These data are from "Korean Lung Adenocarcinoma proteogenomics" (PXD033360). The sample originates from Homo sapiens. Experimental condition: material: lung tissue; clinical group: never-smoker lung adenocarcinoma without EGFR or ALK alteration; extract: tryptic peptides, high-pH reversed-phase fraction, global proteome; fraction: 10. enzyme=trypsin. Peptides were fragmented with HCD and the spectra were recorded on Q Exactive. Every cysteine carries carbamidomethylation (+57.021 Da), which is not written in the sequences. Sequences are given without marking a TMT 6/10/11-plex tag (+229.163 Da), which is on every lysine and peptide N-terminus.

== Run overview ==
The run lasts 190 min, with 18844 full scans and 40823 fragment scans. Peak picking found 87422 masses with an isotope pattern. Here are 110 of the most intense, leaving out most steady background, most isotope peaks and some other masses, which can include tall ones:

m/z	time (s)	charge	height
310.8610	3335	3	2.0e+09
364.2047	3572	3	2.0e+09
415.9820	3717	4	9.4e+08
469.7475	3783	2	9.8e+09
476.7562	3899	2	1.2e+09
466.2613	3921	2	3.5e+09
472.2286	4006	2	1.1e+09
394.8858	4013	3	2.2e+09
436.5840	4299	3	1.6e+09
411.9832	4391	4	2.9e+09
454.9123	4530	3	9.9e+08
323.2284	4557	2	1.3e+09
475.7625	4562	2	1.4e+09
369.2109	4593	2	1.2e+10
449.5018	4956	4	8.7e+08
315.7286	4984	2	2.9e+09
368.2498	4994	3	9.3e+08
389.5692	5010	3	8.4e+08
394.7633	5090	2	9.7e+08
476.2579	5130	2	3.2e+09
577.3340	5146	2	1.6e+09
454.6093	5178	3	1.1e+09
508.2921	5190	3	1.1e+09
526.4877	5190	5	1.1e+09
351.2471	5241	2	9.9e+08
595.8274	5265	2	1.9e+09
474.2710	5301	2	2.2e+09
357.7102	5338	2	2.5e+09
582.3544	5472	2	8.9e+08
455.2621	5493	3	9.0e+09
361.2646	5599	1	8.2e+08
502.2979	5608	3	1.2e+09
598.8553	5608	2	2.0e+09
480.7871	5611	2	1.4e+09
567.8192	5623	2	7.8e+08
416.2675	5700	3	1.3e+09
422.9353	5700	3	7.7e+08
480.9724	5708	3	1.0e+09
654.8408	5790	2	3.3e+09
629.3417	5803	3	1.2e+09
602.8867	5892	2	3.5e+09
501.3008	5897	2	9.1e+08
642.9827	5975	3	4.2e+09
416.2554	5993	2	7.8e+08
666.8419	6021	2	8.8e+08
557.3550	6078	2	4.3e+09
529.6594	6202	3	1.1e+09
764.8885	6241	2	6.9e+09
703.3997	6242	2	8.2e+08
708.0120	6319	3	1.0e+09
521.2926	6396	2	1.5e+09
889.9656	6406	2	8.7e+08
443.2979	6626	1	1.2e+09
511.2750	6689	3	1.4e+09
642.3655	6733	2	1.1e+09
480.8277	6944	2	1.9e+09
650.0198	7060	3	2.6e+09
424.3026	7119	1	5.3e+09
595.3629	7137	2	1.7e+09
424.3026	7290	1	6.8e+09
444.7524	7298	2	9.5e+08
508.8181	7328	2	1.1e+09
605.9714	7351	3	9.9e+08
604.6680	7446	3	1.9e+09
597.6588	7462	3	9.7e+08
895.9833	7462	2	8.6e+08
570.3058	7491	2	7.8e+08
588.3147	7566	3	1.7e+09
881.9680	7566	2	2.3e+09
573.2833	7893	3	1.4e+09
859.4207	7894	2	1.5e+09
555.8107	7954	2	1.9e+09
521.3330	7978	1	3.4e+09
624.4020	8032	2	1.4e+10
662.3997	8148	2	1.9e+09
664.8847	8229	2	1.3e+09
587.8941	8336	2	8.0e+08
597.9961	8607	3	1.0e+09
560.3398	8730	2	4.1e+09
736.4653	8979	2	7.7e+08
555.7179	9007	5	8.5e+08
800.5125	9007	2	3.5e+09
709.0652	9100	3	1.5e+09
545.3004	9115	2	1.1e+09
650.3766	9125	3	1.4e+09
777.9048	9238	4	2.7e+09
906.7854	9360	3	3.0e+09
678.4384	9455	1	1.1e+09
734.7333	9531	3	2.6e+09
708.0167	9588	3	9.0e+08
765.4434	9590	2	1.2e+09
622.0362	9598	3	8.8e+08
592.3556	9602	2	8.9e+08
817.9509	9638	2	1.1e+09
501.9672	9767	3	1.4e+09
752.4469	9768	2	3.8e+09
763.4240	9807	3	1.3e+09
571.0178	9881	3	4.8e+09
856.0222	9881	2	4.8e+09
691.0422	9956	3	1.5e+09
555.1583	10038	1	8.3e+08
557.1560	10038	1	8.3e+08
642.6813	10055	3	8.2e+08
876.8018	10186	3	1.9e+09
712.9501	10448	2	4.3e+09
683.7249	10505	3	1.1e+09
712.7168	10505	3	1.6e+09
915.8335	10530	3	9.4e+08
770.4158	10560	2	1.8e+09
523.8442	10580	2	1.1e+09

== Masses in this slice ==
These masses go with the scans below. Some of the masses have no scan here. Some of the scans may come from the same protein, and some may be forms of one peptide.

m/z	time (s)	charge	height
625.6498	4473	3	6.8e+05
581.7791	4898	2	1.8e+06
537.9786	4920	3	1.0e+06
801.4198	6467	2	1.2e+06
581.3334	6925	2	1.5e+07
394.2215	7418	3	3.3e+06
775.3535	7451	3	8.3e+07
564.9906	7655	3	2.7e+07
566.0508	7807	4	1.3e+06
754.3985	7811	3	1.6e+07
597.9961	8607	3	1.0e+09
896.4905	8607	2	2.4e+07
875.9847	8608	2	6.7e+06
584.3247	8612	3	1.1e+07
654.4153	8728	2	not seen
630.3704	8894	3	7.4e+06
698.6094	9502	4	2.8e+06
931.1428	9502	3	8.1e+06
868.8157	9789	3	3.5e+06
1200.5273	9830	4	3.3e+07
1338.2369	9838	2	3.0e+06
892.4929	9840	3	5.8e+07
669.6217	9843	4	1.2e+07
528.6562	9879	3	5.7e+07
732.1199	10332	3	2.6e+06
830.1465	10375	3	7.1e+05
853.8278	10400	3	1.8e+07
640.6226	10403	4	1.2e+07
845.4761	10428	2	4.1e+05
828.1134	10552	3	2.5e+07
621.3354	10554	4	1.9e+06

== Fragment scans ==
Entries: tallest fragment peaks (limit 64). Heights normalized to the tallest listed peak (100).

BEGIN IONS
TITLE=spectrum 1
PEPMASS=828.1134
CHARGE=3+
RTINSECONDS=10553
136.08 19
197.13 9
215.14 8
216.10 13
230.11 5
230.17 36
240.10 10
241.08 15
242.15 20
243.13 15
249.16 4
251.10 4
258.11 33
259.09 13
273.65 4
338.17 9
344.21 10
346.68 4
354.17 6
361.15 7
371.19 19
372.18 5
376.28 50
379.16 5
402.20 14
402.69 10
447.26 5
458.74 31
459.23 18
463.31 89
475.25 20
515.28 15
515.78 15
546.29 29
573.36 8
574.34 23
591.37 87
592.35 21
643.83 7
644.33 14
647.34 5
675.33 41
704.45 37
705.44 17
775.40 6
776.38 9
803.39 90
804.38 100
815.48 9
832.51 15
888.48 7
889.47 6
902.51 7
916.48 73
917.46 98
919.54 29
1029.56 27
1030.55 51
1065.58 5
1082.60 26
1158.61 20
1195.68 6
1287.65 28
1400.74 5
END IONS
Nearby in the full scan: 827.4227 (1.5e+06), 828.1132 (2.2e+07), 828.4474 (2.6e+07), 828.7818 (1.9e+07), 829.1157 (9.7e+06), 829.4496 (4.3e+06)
Candidate: NMAEQIIQ(+0.98)EIYSQIQSK
Confidence: 65%
Not ruled out: NMAEQ(+0.98)IIQEIYSQIQSK, 30%
Positional isomers that this scan does not fully resolve.
From: Transketolase (TKT, P29401)
Peak annotations (first sequence): {"imm(Y)": 136.08, "internal-IQ(+0.98)-CO": 215.14, "internal-SQ": 216.10, "internal-EQ-CO": 230.11, "cleaved tag": 230.17, "internal-EQ-H2O": 240.10, "internal-Q(+0.98)E-H2O": 241.08, "internal-QI": 242.15, "internal-IQ(+0.98)": 243.13, "internal-YS": 251.10, "internal-EQ": 258.11, "internal-Q(+0.98)E": 259.09, "b1": 344.21, "internal-IQ(+0.98)E-H2O": 354.17, "internal-YSQ-H2O": 361.15, "internal-EQI": 371.19, "internal-IQ(+0.98)E": 372.18, "y1": 376.28, "internal-YSQ": 379.16, "a2": 447.26, "y2": 463.31, "b2": 475.25, "b3": 546.29, "y3-H2O": 573.36, "y3-NH3": 574.34, "y3": 591.37, "a4": 647.34, "b4": 675.33, "y4": 704.45, "a5": 775.40, "b5": 803.39, "y5-NH3": 815.48, "y5": 832.51, "a6": 888.48, "y6-NH3": 902.51, "b6": 916.48, "y6": 919.54, "b7": 1029.56, "y7-NH3": 1065.58, "y7": 1082.60, "b8": 1158.61, "y8": 1195.68, "b9": 1287.65, "b10": 1400.74}

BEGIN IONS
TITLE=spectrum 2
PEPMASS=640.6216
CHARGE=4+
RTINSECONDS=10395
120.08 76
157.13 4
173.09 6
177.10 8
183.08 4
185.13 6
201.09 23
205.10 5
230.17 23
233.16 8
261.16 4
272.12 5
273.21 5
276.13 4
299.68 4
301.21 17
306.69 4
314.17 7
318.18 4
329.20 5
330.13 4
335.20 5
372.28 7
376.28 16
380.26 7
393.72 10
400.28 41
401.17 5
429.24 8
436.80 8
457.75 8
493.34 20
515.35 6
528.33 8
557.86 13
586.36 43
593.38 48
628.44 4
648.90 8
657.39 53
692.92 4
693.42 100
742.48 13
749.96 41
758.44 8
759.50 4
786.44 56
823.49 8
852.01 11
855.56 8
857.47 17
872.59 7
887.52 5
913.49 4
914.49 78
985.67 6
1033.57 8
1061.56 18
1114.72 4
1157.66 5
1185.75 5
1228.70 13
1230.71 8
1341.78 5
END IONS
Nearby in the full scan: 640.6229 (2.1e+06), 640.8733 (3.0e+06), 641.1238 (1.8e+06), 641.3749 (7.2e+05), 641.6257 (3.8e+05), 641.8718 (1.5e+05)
Candidate: AVWAEAGFLAEAELLNLRK
Confidence: 99%
Not ruled out: none in contention
From: Transketolase (TKT, P29401)
Peak annotations: {"imm(F)": 120.08, "internal-LA-CO": 157.13, "internal-AE-CO": 173.09, "internal-GF-CO": 177.10, "internal-AE-H2O": 183.08, "internal-LA": 185.13, "internal-AE": 201.09, "internal-GF": 205.10, "cleaved tag": 230.17, "internal-FL-CO": 233.16, "internal-FL": 261.16, "internal-AEA": 272.12, "a1": 273.21, "internal-AGF": 276.13, "b1": 301.21, "internal-LAE": 314.17, "internal-GFL": 318.18, "internal-EAE": 330.13, "a2": 372.28, "y1": 376.28, "y4^2": 380.26, "b2": 400.28, "internal-AEAE": 401.17, "y5^2": 436.80, "y6^2": 493.34, "y2-NH3": 515.35, "y7^2": 557.86, "b3": 586.36, "y8^2": 593.38, "y3-NH3": 628.44, "y9-H2O^2": 648.90, "b4": 657.39, "y10^2": 693.42, "y4-NH3": 742.48, "y11^2": 749.96, "a5": 758.44, "y4": 759.50, "b5": 786.44, "y12^2": 823.49, "y13^2": 852.01, "y5-NH3": 855.56, "b6": 857.47, "y5": 872.59, "y14^2": 887.52, "b7": 914.49, "y6": 985.67, "a8": 1033.57, "b8": 1061.56, "y7": 1114.72, "y8": 1185.75}

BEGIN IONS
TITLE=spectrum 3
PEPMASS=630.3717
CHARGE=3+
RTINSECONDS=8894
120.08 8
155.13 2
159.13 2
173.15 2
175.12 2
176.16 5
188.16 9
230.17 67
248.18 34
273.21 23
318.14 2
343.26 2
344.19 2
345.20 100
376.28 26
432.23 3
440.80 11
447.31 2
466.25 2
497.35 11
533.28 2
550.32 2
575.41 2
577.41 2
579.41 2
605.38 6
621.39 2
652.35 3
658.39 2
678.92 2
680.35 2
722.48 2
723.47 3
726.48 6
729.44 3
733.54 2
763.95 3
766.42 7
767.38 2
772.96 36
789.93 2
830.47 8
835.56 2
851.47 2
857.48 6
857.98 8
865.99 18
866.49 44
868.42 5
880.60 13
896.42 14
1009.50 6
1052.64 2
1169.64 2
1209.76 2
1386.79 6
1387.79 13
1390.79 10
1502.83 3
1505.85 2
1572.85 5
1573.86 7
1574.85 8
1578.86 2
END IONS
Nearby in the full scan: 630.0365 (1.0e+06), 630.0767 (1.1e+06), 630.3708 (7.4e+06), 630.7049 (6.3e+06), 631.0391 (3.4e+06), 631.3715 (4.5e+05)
Candidate: N(+0.98)STFSEIFKK
Confidence: 99%
Not ruled out: none in contention
From: Transketolase (TKT, P29401)
Peak annotations: {"imm(F)": 120.08, "cleaved tag": 230.17, "b1": 345.20, "y1": 376.28, "b2": 432.23, "y3^2": 440.80, "y4^2": 497.35, "b3": 533.28, "y6^2": 605.38, "a4": 652.35, "y7^2": 678.92, "b4": 680.35, "y8^2": 729.44, "y2": 733.54, "y9-H2O^2": 763.95, "b5": 767.38, "y9^2": 772.96, "a6": 868.42, "y3": 880.60, "b6": 896.42, "b7": 1009.50, "y6": 1209.76}

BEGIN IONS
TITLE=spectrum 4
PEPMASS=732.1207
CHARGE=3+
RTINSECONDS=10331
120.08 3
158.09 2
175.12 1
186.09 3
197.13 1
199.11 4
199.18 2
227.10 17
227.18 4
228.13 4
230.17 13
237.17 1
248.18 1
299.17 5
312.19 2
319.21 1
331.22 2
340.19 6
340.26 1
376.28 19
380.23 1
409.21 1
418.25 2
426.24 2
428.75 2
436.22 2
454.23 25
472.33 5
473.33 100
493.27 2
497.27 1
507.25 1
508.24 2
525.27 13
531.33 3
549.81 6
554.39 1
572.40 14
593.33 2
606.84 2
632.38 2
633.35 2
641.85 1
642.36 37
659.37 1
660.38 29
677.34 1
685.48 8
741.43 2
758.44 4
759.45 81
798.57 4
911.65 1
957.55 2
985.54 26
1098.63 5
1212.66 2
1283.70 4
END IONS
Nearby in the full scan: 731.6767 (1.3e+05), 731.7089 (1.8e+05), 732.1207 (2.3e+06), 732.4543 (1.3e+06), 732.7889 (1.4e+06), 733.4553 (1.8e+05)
Candidate: TSLEVPEINALLLVPK
Confidence: 99%
Not ruled out: none in contention
From: THO complex subunit 6 (THOC6, Q86W42)
Peak annotations: {"internal-NA-CO": 158.09, "internal-NA": 186.09, "internal-VP": 197.13, "internal-PE-CO": 199.11, "internal-LL-CO": 199.18, "internal-PE": 227.10, "internal-LL": 227.18, "internal-IN": 228.13, "cleaved tag": 230.17, "y2^2": 237.17, "internal-INA": 299.17, "b1": 331.22, "internal-PEI": 340.19, "internal-LLL": 340.26, "y1": 376.28, "b2": 418.25, "internal-PEIN": 454.23, "y2": 473.33, "internal-PEINA": 525.27, "b3": 531.33, "y3-H2O": 554.39, "y3": 572.40, "a4": 632.38, "b4": 660.38, "y4": 685.48, "b5-H2O": 741.43, "b5": 759.45, "y5": 798.57, "y6": 911.65, "a7": 957.55, "b7": 985.54, "b8": 1098.63, "b9": 1212.66, "b10": 1283.70}

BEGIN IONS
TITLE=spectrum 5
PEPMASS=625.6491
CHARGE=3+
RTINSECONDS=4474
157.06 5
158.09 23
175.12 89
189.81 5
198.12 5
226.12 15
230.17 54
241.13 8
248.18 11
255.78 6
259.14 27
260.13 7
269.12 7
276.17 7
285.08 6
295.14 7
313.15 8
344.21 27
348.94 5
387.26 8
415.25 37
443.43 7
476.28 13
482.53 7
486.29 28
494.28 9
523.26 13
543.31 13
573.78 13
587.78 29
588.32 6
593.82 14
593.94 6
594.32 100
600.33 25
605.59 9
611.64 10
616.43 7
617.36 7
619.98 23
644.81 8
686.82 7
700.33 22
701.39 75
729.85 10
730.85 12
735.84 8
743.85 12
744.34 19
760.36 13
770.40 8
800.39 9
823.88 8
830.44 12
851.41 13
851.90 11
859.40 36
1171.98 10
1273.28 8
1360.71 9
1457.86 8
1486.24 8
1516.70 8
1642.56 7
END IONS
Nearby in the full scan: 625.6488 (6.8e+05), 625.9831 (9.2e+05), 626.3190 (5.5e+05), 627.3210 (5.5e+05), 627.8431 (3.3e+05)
Candidate: NAAGGCEREPQSLTR
Confidence: 99%
Not ruled out: none in contention
From: E3 ubiquitin-protein ligase parkin (PRKN, O60260)
Peak annotations: {"y1-NH3": 158.09, "y1": 175.12, "internal-PQ-CO": 198.12, "internal-PQ": 226.12, "cleaved tag": 230.17, "y2-NH3": 259.14, "y2": 276.17, "internal-PQS-H2O": 295.14, "internal-PQS": 313.15, "b1": 344.21, "a2": 387.26, "b2": 415.25, "y4": 476.28, "b3": 486.29, "b8^2": 523.26, "b4": 543.31, "b9^2": 587.78, "b5": 600.33, "precursor-NH3^3": 619.98, "y12-NH3^2": 686.82, "b11^2": 700.33, "y6": 701.39, "y13^2": 730.85, "b12^2": 743.85, "b6": 760.36, "b13^2": 800.39, "y7": 830.44}

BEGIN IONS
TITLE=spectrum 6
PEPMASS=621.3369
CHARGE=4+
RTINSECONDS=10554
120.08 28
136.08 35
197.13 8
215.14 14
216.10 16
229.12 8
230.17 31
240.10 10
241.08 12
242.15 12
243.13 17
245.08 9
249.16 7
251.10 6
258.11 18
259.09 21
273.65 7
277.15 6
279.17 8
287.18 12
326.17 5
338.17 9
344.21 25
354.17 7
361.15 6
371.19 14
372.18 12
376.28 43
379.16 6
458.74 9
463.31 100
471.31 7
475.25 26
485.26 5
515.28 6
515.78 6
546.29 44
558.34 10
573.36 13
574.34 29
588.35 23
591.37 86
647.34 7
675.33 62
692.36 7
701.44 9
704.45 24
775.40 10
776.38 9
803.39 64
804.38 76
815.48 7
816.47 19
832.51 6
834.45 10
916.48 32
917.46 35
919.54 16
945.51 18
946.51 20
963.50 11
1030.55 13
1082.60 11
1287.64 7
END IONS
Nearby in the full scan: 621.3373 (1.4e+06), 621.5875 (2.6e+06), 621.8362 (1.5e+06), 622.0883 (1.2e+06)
Candidate: NMAEQIIQ(+0.98)EIYSQIQSK
Confidence: 50%
Not ruled out: NMAEQ(+0.98)IIQEIYSQIQSK, 35%; anything else, 15%
Positional isomers that this scan does not fully resolve.
From: Transketolase (TKT, P29401), if the peptide is right
Peak annotations (first sequence): {"imm(Y)": 136.08, "internal-IQ(+0.98)-CO": 215.14, "internal-SQ": 216.10, "cleaved tag": 230.17, "internal-EQ-H2O": 240.10, "internal-Q(+0.98)E-H2O": 241.08, "internal-QI": 242.15, "internal-IQ(+0.98)": 243.13, "internal-IY-CO": 249.16, "internal-YS": 251.10, "internal-EQ": 258.11, "internal-Q(+0.98)E": 259.09, "internal-IY": 277.15, "y3-H2O^2": 287.18, "b1": 344.21, "internal-IQ(+0.98)E-H2O": 354.17, "internal-YSQ-H2O": 361.15, "internal-EQI": 371.19, "internal-IQ(+0.98)E": 372.18, "y1": 376.28, "internal-YSQ": 379.16, "y2": 463.31, "b2": 475.25, "internal-IIQ(+0.98)E": 485.26, "b3": 546.29, "y3-H2O": 573.36, "y3-NH3": 574.34, "y3": 591.37, "a4": 647.34, "b4": 675.33, "y4": 704.45, "a5": 775.40, "b5": 803.39, "y5-NH3": 815.48, "y5": 832.51, "b6": 916.48, "y6": 919.54, "y7": 1082.60, "b9": 1287.64}

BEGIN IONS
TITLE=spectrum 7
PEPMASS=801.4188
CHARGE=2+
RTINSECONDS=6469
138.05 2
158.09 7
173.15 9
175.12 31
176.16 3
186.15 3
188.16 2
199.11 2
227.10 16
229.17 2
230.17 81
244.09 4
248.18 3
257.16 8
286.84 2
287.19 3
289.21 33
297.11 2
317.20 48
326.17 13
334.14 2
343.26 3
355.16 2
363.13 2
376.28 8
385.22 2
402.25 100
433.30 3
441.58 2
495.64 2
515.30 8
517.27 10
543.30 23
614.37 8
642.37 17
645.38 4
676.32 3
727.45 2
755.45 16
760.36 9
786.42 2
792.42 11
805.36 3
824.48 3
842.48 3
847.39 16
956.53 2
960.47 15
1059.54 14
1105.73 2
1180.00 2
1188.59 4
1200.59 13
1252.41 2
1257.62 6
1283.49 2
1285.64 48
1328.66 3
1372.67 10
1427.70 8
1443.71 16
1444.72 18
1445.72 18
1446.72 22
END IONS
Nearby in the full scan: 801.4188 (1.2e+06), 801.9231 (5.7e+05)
Candidate: SPEVLSGGEDGAVR
Confidence: 99%
Not ruled out: none in contention
From: THO complex subunit 6 (THOC6, Q86W42)
Peak annotations: {"y1-NH3": 158.09, "y1": 175.12, "internal-PE-CO": 199.11, "internal-PE": 227.10, "cleaved tag": 230.17, "internal-GGE": 244.09, "y2-NH3": 257.16, "a1": 289.21, "b1": 317.20, "internal-PEV": 326.17, "y4-NH3": 385.22, "y4": 402.25, "a3": 515.30, "y5": 517.27, "b3": 543.30, "a4": 614.37, "b4": 642.37, "a5": 727.45, "b5": 755.45, "y8": 760.36, "precursor-H2O^2": 792.42, "b6-H2O": 824.48, "b6": 842.48, "y9": 847.39, "b8": 956.53, "y10": 960.47, "y11": 1059.54, "y12": 1188.59, "b10": 1200.59, "b11": 1257.62, "y13": 1285.64, "b12": 1328.66}

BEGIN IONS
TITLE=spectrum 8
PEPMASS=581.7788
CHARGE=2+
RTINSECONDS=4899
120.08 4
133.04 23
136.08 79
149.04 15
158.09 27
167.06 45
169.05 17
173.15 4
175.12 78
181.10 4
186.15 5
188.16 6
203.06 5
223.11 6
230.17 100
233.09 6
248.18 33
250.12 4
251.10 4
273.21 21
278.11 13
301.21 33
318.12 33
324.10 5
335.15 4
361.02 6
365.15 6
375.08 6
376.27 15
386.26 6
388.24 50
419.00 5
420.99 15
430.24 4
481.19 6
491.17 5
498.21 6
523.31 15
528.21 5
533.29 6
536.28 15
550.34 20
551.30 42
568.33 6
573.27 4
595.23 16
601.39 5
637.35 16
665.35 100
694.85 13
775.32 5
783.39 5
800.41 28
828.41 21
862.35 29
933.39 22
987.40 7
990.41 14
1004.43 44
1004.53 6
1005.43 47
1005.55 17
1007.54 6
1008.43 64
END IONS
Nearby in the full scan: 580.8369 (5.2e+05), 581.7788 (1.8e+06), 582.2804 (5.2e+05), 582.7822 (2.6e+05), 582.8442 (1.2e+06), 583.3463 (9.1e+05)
Candidate: ASYNYCR
Confidence: 99%
Not ruled out: none in contention
From: Putative ATP-dependent RNA helicase DHX57 (DHX57, Q6P158)
Peak annotations: {"imm(C(cam))": 133.04, "imm(Y)": 136.08, "y1-NH3": 158.09, "y1": 175.12, "internal-SY-CO": 223.11, "cleaved tag": 230.17, "internal-SY-H2O": 233.09, "internal-YN-CO": 250.12, "internal-SY": 251.10, "a1": 273.21, "internal-YN": 278.11, "b1": 301.21, "y2-NH3": 318.12, "internal-YC": 324.10, "y2": 335.15, "internal-SYN": 365.15, "b2": 388.24, "y3-NH3": 481.19, "y3": 498.21, "a3": 523.31, "internal-SYNY": 528.21, "b3-H2O": 533.29, "b3": 551.30, "precursor-NH3^2": 573.27, "y4-NH3": 595.23, "a4": 637.35, "b4": 665.35, "y5": 775.32, "a5": 800.41, "b5": 828.41, "y6": 862.35}

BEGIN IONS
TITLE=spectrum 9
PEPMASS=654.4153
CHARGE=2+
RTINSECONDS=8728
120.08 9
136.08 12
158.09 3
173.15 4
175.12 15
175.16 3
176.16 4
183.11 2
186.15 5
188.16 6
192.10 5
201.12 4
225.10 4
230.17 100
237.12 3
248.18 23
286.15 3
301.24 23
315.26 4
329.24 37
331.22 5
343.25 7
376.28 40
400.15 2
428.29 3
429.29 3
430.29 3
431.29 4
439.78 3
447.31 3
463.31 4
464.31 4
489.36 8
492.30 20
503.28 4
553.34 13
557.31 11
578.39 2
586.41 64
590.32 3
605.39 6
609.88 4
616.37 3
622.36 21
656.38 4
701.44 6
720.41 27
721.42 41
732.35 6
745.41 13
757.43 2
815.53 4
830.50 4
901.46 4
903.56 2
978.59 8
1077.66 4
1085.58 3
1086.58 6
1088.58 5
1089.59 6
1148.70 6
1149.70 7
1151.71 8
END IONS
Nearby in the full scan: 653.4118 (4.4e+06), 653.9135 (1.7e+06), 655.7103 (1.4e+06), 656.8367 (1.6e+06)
Candidate: unassigned

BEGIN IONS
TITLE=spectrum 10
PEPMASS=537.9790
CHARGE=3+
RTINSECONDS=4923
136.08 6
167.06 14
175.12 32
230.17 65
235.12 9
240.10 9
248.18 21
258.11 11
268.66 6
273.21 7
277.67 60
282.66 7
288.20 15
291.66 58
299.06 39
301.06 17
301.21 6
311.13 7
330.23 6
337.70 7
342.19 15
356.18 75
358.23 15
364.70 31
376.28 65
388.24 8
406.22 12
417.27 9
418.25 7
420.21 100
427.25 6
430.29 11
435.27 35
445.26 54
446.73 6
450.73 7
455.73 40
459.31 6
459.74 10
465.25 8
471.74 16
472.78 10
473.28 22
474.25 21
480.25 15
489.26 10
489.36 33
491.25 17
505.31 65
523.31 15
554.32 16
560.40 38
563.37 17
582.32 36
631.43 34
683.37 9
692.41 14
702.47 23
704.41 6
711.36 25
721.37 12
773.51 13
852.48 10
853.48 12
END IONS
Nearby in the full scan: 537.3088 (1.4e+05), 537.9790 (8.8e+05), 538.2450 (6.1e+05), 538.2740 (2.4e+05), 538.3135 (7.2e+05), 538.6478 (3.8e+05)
Candidate: GASHEQAAAALK
Confidence: 99%
Not ruled out: none in contention
From: Disks large homolog 2 (DLG2, Q15700)
Peak annotations: {"cleaved tag": 230.17, "internal-EQ-H2O": 240.10, "internal-EQ": 258.11, "b4-H2O^2": 282.66, "b4^2": 291.66, "a2": 330.23, "b5^2": 356.18, "b2": 358.23, "y1": 376.28, "a3": 417.27, "b6^2": 420.21, "b3-H2O": 427.25, "b3": 445.26, "b7-H2O^2": 446.73, "b7^2": 455.73, "y2": 489.36, "b8^2": 491.25, "a4": 554.32, "y3": 560.40, "b4": 582.32, "y4": 631.43, "a5": 683.37, "y5": 702.47, "b5": 711.36, "y6": 773.51}

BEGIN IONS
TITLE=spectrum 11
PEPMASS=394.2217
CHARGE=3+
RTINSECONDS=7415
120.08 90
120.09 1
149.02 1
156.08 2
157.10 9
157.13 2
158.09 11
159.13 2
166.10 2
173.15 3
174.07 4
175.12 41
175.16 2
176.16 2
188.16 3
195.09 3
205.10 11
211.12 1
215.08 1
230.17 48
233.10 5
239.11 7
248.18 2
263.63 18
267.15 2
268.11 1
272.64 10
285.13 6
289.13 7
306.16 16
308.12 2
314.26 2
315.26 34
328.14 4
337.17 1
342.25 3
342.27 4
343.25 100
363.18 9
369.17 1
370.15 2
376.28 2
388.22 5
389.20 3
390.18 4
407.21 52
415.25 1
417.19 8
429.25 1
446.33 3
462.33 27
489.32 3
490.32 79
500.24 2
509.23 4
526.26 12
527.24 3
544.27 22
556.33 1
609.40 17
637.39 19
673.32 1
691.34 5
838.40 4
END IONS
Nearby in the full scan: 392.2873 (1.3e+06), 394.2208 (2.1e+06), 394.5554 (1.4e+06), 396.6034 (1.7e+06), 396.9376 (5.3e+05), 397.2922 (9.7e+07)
Candidate: LFFHTMR
Confidence: 99%
Not ruled out: none in contention
From: Transketolase (TKT, P29401)
Peak annotations: {"imm(F)": 120.08, "y1-NH3": 158.09, "y1": 175.12, "internal-TM-CO": 205.10, "internal-HT-CO": 211.12, "internal-TM-H2O": 215.08, "cleaved tag": 230.17, "internal-TM": 233.10, "internal-HT": 239.11, "y4-H2O^2": 263.63, "y4^2": 272.64, "internal-FH": 285.13, "y2-NH3": 289.13, "y2": 306.16, "a1": 315.26, "y5-H2O^2": 337.17, "b1": 343.25, "internal-HTM": 370.15, "precursor-H2O^3": 388.22, "y3-H2O": 389.20, "y3-NH3": 390.18, "y3": 407.21, "b5-H2O^2": 429.25, "a2": 462.33, "b2": 490.32, "y4-H2O": 526.26, "y4-NH3": 527.24, "y4": 544.27, "a3": 609.40, "b3": 637.39, "y5-H2O": 673.32, "y5": 691.34, "y6": 838.40}

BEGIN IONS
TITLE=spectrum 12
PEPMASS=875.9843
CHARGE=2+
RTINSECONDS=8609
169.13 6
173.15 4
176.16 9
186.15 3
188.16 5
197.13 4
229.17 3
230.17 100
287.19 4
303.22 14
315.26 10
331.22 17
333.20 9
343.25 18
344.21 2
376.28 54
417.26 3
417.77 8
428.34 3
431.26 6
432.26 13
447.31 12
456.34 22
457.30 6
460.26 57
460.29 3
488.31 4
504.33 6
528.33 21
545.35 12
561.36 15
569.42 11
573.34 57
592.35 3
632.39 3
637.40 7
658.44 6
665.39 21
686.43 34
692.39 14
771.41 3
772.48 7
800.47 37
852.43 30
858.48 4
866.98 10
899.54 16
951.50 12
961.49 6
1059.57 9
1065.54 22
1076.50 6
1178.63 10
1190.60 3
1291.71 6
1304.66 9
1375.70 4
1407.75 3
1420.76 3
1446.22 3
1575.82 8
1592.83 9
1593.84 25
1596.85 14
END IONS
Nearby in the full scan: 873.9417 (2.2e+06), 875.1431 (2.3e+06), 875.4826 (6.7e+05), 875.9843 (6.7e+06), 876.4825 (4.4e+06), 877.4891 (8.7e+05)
Candidate: TELLNVCMNAK
Confidence: 99%
Not ruled out: none in contention
From: Folate receptor alpha (FOLR1, P15328)
Peak annotations: {"cleaved tag": 230.17, "a1": 303.22, "b1": 331.22, "y1": 376.28, "a2": 432.26, "y2": 447.31, "b2": 460.26, "a3": 545.35, "y3": 561.36, "b3": 573.34, "a4": 658.44, "b4": 686.43, "y4": 692.39, "a5": 772.48, "b5": 800.47, "y5": 852.43, "precursor-H2O^2": 866.98, "b6": 899.54, "y6": 951.50, "b7": 1059.57, "y7": 1065.54, "y8": 1178.63, "b8": 1190.60, "y9": 1291.71, "b9": 1304.66, "b10": 1375.70, "y10": 1420.76}

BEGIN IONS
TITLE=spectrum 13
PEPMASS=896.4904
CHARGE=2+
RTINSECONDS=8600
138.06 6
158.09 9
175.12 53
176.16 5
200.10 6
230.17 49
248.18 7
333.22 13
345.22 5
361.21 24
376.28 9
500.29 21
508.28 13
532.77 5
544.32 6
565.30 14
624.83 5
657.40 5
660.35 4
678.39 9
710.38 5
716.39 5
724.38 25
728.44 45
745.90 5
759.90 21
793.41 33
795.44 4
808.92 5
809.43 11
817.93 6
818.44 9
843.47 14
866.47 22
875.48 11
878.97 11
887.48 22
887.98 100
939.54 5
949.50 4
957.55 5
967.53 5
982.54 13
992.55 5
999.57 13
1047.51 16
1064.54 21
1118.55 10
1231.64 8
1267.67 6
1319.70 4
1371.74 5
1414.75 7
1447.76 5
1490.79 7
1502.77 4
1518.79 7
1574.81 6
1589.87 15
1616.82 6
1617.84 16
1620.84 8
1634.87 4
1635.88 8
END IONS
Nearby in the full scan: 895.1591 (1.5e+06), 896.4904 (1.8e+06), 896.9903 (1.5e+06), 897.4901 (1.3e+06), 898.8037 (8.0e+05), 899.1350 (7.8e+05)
Candidate: MFGIDRDAIAQAVR
Confidence: 99%
Not ruled out: none in contention
From: Transketolase (TKT, P29401)
Peak annotations: {"y1-NH3": 158.09, "y1": 175.12, "internal-AQ": 200.10, "cleaved tag": 230.17, "a1": 333.22, "y3": 345.22, "b1": 361.21, "y9^2": 500.29, "b2": 508.28, "b7^2": 532.77, "y5": 544.32, "b3": 565.30, "b9^2": 624.83, "y6": 657.40, "b10^2": 660.35, "b4": 678.39, "y13^2": 716.39, "b11^2": 724.38, "y7": 728.44, "b12^2": 759.90, "b5": 793.41, "b13^2": 809.43, "y8": 843.47, "precursor-H2O^2": 887.48, "precursor-NH3^2": 887.98, "b6": 949.50, "y9-NH3": 982.54, "y9": 999.57, "b7-NH3": 1047.51, "b7": 1064.54, "b8-NH3": 1118.55, "b9-NH3": 1231.64, "y12-NH3": 1267.67, "b10": 1319.70, "y13-NH3": 1414.75, "b11": 1447.76, "a12": 1490.79, "b12": 1518.79}

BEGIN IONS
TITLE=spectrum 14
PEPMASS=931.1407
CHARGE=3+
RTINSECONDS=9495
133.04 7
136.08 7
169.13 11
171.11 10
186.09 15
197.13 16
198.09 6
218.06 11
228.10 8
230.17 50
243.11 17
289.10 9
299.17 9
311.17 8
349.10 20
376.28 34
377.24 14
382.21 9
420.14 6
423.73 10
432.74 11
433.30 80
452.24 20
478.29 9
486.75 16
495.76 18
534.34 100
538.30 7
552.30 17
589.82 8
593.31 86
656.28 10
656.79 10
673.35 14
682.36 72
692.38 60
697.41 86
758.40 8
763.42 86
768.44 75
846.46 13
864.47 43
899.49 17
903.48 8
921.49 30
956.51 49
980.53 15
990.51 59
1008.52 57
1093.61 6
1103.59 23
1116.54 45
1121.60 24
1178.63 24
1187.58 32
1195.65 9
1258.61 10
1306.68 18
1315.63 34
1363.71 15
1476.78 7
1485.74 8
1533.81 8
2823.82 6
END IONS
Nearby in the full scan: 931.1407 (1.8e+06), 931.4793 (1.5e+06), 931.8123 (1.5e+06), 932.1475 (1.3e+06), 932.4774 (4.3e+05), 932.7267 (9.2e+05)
Candidate: FTDVATGSLGQGLGAACGMAYTGK
Confidence: 99%
Not ruled out: none in contention
From: Transketolase (TKT, P29401)
Peak annotations: {"imm(C(cam))": 133.04, "imm(Y)": 136.08, "internal-VA": 171.11, "internal-GQ": 186.09, "internal-CG": 218.06, "cleaved tag": 230.17, "internal-GQG": 243.11, "internal-ACG": 289.10, "internal-LGQ": 299.17, "internal-CGM": 349.10, "y1": 376.28, "b1": 377.24, "internal-ACGM": 420.14, "y2": 433.30, "b2": 478.29, "y3": 534.34, "b3": 593.31, "b4": 692.38, "y4": 697.41, "b5": 763.42, "y5": 768.44, "b6-H2O": 846.46, "b6": 864.47, "y6": 899.49, "b7-H2O": 903.48, "b7": 921.49, "y7": 956.51, "a8": 980.53, "b8-H2O": 990.51, "b8": 1008.52, "a9": 1093.61, "b9-H2O": 1103.59, "y8": 1116.54, "b9": 1121.60, "b10": 1178.63, "y9": 1187.58, "y10": 1258.61, "b11": 1306.68, "y11": 1315.63, "b12": 1363.71, "b13": 1476.78, "y13": 1485.74, "b14": 1533.81}

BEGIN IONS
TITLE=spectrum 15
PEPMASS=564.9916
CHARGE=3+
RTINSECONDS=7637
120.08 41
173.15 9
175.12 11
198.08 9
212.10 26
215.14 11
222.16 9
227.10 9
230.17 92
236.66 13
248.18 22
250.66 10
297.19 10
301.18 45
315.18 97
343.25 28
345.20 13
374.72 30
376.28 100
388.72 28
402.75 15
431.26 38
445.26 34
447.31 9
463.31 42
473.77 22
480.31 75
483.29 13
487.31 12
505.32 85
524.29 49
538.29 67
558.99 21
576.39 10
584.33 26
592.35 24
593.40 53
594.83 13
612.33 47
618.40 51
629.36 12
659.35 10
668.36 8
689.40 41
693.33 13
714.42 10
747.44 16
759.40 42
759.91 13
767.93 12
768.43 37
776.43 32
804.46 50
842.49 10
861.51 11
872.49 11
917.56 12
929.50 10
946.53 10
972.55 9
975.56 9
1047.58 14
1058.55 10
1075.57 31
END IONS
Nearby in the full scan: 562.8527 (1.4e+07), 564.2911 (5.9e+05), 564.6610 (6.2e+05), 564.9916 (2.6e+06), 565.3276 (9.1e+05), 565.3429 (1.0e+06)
Candidate: RNEFLGELQ(+0.98)K
Confidence: 99%
Not ruled out: none in contention
From: Septin-11 (SEPTIN11, Q9NVA2) (or a close relative)
Peak annotations: {"imm(F)": 120.08, "cleaved tag": 230.17, "b2^2": 250.66, "b3^2": 315.18, "y1": 376.28, "b4^2": 388.72, "b5^2": 445.26, "b6^2": 473.77, "b2-NH3": 483.29, "y2-H2O": 487.31, "y2": 505.32, "b7^2": 538.29, "precursor-H2O^3": 558.99, "b8^2": 594.83, "b3-NH3": 612.33, "y3": 618.40, "b3": 629.36, "b9^2": 659.35, "y4": 747.44, "b4-NH3": 759.40, "b4": 776.43, "y5": 804.46, "b5-NH3": 872.49, "y6": 917.56, "b6-NH3": 929.50, "b6": 946.53, "a7": 1047.58, "b7-NH3": 1058.55, "b7": 1075.57}

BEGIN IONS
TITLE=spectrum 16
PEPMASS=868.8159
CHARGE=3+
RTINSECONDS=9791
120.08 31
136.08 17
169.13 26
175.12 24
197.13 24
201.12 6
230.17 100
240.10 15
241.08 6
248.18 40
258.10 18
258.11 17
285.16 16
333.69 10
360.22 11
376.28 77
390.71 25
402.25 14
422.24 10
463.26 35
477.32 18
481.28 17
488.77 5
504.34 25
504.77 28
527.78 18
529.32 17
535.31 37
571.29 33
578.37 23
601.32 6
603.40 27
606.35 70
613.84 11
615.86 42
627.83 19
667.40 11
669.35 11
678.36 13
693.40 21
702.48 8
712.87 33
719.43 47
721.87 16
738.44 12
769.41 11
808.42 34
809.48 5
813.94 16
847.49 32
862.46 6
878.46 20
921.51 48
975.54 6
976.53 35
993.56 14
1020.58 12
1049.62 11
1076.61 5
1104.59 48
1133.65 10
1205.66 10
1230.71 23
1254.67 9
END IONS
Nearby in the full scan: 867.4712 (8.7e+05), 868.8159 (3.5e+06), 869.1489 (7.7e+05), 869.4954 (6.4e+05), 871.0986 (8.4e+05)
Candidate: SAFALQEQPVVNAVIDDTTK
Confidence: 99%
Not ruled out: none in contention
From: Dihydrolipoyllysine-residue succinyltransferase component of 2-oxoglutarate dehydrogenase complex, mitochondrial (DLST, P36957)
Peak annotations: {"imm(F)": 120.08, "cleaved tag": 230.17, "internal-VNA": 285.16, "y1": 376.28, "y2": 477.32, "internal-PVVNA": 481.28, "b3": 535.31, "y3": 578.37, "b4": 606.35, "y4": 693.40, "b5": 719.43, "y5": 808.42, "b6": 847.49, "y6": 921.51, "b7": 976.53, "y7": 1020.58, "b8": 1104.59, "y9": 1205.66}

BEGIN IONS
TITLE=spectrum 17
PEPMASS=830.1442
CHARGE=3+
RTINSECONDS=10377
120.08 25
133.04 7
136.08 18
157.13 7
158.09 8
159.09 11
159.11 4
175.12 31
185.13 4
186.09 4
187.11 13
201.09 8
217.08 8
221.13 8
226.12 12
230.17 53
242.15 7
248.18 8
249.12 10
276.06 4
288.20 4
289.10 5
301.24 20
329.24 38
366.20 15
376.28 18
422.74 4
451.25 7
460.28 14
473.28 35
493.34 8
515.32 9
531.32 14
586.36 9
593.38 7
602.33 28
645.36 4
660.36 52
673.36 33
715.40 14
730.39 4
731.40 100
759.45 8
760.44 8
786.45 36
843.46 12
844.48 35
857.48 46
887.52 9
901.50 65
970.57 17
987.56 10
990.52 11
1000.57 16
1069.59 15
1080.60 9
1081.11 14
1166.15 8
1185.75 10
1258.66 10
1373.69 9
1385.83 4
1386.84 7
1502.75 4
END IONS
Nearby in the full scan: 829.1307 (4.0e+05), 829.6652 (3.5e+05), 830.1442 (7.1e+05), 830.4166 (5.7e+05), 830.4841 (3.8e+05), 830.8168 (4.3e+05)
Compared with scan 2, the neutral mass is about 71.05 Da lighter. The peaks in common include that scan's y1, y6^2, y8, y8^2 and y14^2. Shifted by that mass: scan 2's b3 to 515.32 (b2 here), b4 to 586.36 (b3 here), b5 to 715.40 (b4 here), b7 to 843.46 (b6 here), b8 to 990.52 (b7 here).
Candidate: VWAEAGFLAEAELLNLRK
Confidence: 90%
Not ruled out: none in contention
From: Transketolase (TKT, P29401)
Peak annotations: {"imm(F)": 120.08, "imm(W)": 159.09, "cleaved tag": 230.17, "a1": 301.24, "b1": 329.24, "y1": 376.28, "y6^2": 493.34, "b2": 515.32, "b3": 586.36, "y8^2": 593.38, "b4": 715.40, "b6": 843.46, "y14^2": 887.52, "y16^2": 987.56, "b7": 990.52, "y17^2": 1080.60, "y17^2 isotope": 1081.11, "y8": 1185.75, "y10": 1385.83, "y10 isotope": 1386.84}

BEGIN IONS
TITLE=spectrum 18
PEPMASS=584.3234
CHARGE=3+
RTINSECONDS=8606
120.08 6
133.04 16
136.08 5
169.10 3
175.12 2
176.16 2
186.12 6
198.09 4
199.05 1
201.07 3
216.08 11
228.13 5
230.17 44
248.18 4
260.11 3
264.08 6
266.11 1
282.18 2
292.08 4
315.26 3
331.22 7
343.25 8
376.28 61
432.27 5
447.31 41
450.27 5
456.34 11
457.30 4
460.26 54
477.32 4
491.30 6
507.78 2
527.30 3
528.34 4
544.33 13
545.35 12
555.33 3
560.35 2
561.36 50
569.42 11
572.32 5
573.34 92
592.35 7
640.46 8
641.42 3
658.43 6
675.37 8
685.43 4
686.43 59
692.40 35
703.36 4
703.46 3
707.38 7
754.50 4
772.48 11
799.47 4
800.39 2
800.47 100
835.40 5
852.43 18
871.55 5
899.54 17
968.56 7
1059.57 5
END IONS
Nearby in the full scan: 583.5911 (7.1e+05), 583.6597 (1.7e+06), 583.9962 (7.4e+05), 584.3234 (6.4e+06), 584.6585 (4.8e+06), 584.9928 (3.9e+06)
Same neutral mass as scan 12, in a different charge state and at about the same time. Recurring here: scan 12's b5, b6, b7, y1, y2, y3, y4 and y5.
Candidate: TELLNVCMNAK
Confidence: 99%
Not ruled out: none in contention
From: Folate receptor alpha (FOLR1, P15328)
Peak annotations: {"imm(C(cam))": 133.04, "internal-LN": 228.13, "cleaved tag": 230.17, "internal-VC": 260.11, "internal-CM-CO": 264.08, "internal-CM": 292.08, "b1": 331.22, "y1": 376.28, "a2": 432.27, "y2": 447.31, "b2": 460.26, "y3-NH3": 544.33, "a3": 545.35, "b3-H2O": 555.33, "y3": 561.36, "b3": 573.34, "a4": 658.43, "y4-NH3": 675.37, "b4": 686.43, "y4": 692.40, "a5": 772.48, "b5": 800.47, "y5-NH3": 835.40, "y5": 852.43, "a6": 871.55, "b6": 899.54, "b7": 1059.57}

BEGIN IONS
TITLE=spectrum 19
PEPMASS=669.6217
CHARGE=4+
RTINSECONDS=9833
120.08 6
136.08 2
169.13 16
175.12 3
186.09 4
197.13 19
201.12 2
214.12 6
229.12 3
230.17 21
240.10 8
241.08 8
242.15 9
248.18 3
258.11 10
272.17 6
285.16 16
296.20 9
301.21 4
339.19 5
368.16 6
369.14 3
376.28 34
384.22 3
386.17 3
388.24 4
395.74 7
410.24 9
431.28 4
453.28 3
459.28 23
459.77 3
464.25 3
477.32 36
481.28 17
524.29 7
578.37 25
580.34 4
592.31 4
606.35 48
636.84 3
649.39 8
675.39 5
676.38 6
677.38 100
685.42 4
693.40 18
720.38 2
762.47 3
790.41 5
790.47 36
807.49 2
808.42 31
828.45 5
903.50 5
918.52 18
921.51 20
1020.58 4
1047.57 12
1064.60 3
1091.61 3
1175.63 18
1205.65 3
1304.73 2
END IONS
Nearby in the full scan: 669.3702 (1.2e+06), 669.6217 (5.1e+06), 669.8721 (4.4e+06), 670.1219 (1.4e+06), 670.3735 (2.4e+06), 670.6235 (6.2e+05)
Compared with scan 16, this peptide measures about 71.03 Da heavier. Shared peaks include that scan's y1, y2, y3, y4, y5, y6, y7 and y9. Shifted by that mass: that scan's b3 to 606.35 (b4 here), b4 to 677.38 (b5 here), b5 to 790.47 (b6 here), b6 to 918.52 (b7 here), b7 to 1047.57 (b8 here).
Candidate: ASAFALQEQPVVNAVIDDTTK
Confidence: 99%
Not ruled out: none in contention
From: Dihydrolipoyllysine-residue succinyltransferase component of 2-oxoglutarate dehydrogenase complex, mitochondrial (DLST, P36957)
Peak annotations: {"imm(F)": 120.08, "internal-PV-CO": 169.13, "internal-NA": 186.09, "internal-PV": 197.13, "internal-ID-CO": 201.12, "internal-VN": 214.12, "internal-ID": 229.12, "cleaved tag": 230.17, "internal-QE-H2O": 240.10, "internal-LQ": 242.15, "internal-QE": 258.11, "internal-VNA": 285.16, "internal-PVV": 296.20, "b1": 301.21, "internal-QEQ-H2O": 368.16, "y1": 376.28, "internal-VVNA": 384.22, "internal-QEQ": 386.17, "b2": 388.24, "internal-PVVN": 410.24, "a3": 431.28, "b3": 459.28, "y2": 477.32, "internal-PVVNA": 481.28, "y3": 578.37, "internal-PVVNAV": 580.34, "b4": 606.35, "a5": 649.39, "y4-H2O": 675.39, "y4-NH3": 676.38, "b5": 677.38, "y4": 693.40, "a6": 762.47, "y5-H2O": 790.41, "b6": 790.47, "y5": 808.42, "y6-H2O": 903.50, "b7": 918.52, "y6": 921.51, "y7": 1020.58, "b8": 1047.57, "y8": 1091.61, "b9": 1175.63, "y9": 1205.65, "y10": 1304.73}

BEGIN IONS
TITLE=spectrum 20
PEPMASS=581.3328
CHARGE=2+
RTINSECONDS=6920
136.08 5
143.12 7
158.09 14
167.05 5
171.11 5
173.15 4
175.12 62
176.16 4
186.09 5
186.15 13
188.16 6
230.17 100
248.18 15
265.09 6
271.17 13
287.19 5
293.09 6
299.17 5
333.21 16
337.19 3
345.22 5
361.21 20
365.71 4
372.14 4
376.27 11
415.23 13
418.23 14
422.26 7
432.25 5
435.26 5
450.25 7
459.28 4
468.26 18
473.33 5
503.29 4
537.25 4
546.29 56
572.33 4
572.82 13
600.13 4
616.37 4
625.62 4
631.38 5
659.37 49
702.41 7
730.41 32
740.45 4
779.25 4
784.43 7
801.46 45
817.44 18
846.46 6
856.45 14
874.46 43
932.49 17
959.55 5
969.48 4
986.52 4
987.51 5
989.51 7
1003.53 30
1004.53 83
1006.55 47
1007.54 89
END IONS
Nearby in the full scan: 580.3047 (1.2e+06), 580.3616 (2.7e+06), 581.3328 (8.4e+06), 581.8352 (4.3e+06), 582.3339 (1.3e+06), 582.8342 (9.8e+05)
Candidate: MGQLASGIR
Confidence: 99%
Not ruled out: none in contention
From: Utrophin (UTRN, P46939)
Peak annotations: {"internal-GI-CO": 143.12, "y1-NH3": 158.09, "internal-GI": 171.11, "y1": 175.12, "internal-GQ": 186.09, "cleaved tag": 230.17, "y2-NH3": 271.17, "internal-GQL": 299.17, "a1": 333.21, "y3": 345.22, "b1": 361.21, "y4-NH3": 415.23, "b2": 418.23, "y4": 432.25, "y5": 503.29, "b3": 546.29, "precursor-H2O^2": 572.33, "precursor-NH3^2": 572.82, "y6": 616.37, "a4": 631.38, "b4": 659.37, "a5": 702.41, "b5": 730.41, "y8-NH3": 784.43, "y8": 801.46, "b6": 817.44, "a7": 846.46, "b7-H2O": 856.45, "b7": 874.46}

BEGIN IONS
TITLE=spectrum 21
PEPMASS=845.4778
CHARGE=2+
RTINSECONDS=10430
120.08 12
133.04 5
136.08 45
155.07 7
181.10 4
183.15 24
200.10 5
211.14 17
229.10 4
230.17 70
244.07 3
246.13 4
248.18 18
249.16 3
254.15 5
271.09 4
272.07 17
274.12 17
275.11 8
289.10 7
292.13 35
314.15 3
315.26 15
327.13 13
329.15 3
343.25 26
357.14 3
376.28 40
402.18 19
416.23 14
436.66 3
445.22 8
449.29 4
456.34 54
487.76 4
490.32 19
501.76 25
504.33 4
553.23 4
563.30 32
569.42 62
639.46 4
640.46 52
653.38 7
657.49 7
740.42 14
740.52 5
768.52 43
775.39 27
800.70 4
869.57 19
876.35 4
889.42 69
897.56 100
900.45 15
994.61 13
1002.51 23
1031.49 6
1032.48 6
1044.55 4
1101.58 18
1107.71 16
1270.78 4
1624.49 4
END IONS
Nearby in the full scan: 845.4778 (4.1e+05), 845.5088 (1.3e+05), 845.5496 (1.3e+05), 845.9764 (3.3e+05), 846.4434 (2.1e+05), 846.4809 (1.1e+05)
Candidate: LLIAQEPLYQCL
Confidence: 99%
Not ruled out: none in contention
From: Utrophin (UTRN, P46939)
Peak annotations: {"imm(C(cam))": 133.04, "imm(Y)": 136.08, "internal-PL-CO": 183.15, "internal-AQ": 200.10, "internal-PL": 211.14, "cleaved tag": 230.17, "y2-H2O": 274.12, "internal-QC": 289.10, "y2": 292.13, "a1": 315.26, "internal-AQE": 329.15, "b1": 343.25, "y3-H2O": 402.18, "b2": 456.34, "b3": 569.42, "b4": 640.46, "a5": 740.52, "b5": 768.52, "a6": 869.57, "b6": 897.56, "b7": 994.61, "y8-H2O": 1032.48, "b8": 1107.71}

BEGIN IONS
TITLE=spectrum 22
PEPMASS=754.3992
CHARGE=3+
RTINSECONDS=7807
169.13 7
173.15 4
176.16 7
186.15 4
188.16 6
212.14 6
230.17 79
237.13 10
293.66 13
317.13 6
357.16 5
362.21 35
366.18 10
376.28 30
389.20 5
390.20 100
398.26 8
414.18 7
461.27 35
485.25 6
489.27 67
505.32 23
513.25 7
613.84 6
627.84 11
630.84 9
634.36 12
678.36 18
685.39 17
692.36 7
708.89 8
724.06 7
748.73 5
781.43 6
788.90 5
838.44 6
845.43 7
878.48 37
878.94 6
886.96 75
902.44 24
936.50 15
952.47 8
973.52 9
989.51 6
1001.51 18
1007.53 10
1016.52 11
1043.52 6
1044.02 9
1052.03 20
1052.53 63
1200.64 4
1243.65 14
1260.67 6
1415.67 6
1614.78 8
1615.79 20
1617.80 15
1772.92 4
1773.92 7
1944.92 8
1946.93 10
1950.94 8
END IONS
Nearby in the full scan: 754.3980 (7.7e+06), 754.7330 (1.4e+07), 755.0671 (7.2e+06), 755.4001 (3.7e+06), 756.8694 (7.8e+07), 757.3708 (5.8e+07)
Candidate: CVPVCGVPREPFEEK
Confidence: 99%
Not ruled out: none in contention
From: Complement C1s subcomponent (C1S, P09871)
Peak annotations: {"cleaved tag": 230.17, "internal-VCG": 317.13, "internal-PVC": 357.16, "a1": 362.21, "y1": 376.28, "b1": 390.20, "internal-PVCG": 414.18, "a2": 461.27, "b2": 489.27, "y2": 505.32, "internal-PVCGV": 513.25, "b9^2": 627.84, "y8^2": 630.84, "y3": 634.36, "b4": 685.39, "b10^2": 692.36, "y10^2": 708.89, "precursor-NH3^3": 748.73, "y4": 781.43, "y11^2": 788.90, "y12^2": 838.44, "b5": 845.43, "y5": 878.48, "b13^2": 878.94, "y13^2": 886.96, "b6": 902.44, "y14^2": 936.50, "a7": 973.52, "y6-H2O": 989.51, "b7": 1001.51, "y6": 1007.53, "y8-NH3": 1243.65, "y8": 1260.67, "y13": 1772.92, "y13 isotope": 1773.92}

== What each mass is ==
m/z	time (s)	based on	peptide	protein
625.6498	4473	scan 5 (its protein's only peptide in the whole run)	NAAGGCEREPQSLTR	PRKN (rests on one peptide)
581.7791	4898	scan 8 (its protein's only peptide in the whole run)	ASYNYCR	DHX57 (rests on one peptide)
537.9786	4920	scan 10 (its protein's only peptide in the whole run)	GASHEQAAAALK	DLG2 (rests on one peptide)
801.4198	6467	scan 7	SPEVLSGGEDGAVR	THOC6
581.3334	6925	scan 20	MGQLASGIR	UTRN
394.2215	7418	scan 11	LFFHTMR	TKT
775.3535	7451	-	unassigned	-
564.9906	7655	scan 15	RNEFLGELQ(+0.98)K	SEPTIN11 (or a close relative)
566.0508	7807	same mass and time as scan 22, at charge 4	CVPVCGVPREPFEEK	C1S
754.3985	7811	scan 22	CVPVCGVPREPFEEK	C1S
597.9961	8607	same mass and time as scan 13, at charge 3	MFGIDRDAIAQAVR	TKT
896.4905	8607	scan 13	MFGIDRDAIAQAVR	TKT
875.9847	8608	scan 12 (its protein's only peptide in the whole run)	TELLNVCMNAK	FOLR1 (rests on one peptide)
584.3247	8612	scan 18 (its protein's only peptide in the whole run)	TELLNVCMNAK	FOLR1 (rests on one peptide)
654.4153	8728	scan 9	unassigned	-
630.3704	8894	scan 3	N(+0.98)STFSEIFKK	TKT
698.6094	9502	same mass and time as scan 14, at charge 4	FTDVATGSLGQGLGAACGMAYTGK	TKT
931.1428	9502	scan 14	FTDVATGSLGQGLGAACGMAYTGK	TKT
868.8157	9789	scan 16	SAFALQEQPVVNAVIDDTTK	DLST
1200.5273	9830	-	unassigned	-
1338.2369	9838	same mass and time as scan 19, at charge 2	ASAFALQEQPVVNAVIDDTTK	DLST
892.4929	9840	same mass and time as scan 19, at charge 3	ASAFALQEQPVVNAVIDDTTK	DLST
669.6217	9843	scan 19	ASAFALQEQPVVNAVIDDTTK	DLST
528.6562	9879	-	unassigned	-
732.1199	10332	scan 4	TSLEVPEINALLLVPK	THOC6
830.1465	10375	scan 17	VWAEAGFLAEAELLNLRK	TKT
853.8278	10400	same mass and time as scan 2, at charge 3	AVWAEAGFLAEAELLNLRK	TKT
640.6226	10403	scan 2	AVWAEAGFLAEAELLNLRK	TKT
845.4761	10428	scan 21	LLIAQEPLYQCL	UTRN
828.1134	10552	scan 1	NMAEQIIQ(+0.98)EIYSQIQSK (site uncertain)	TKT
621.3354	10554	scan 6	NMAEQIIQ(+0.98)EIYSQIQSK (only a guess)	TKT, if the peptide is right

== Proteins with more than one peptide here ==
- Scans 1, 2, 3, 11, 13, 14 and 17: 7 peptides of Transketolase (TKT, P29401). These scans cover residues 51-57, 84-102, 117-140, 265-281, 344-353 and 604-617 of its 623 residues. Scan 6 may belong here too.
- Scans 4 and 7: 2 peptides of THO complex subunit 6 (THOC6, Q86W42). These scans cover residues 122-137 and 180-193 of its 341 residues.
- Scans 16 and 19: 2 peptides of Dihydrolipoyllysine-residue succinyltransferase component of 2-oxoglutarate dehydrogenase complex, mitochondrial (DLST, P36957). These scans cover residues 287-307 of its 453 residues.
- Scans 20 and 21: 2 peptides of Utrophin (UTRN, P46939). These scans cover residues 1749-1760 and 1856-1864 of its 3433 residues.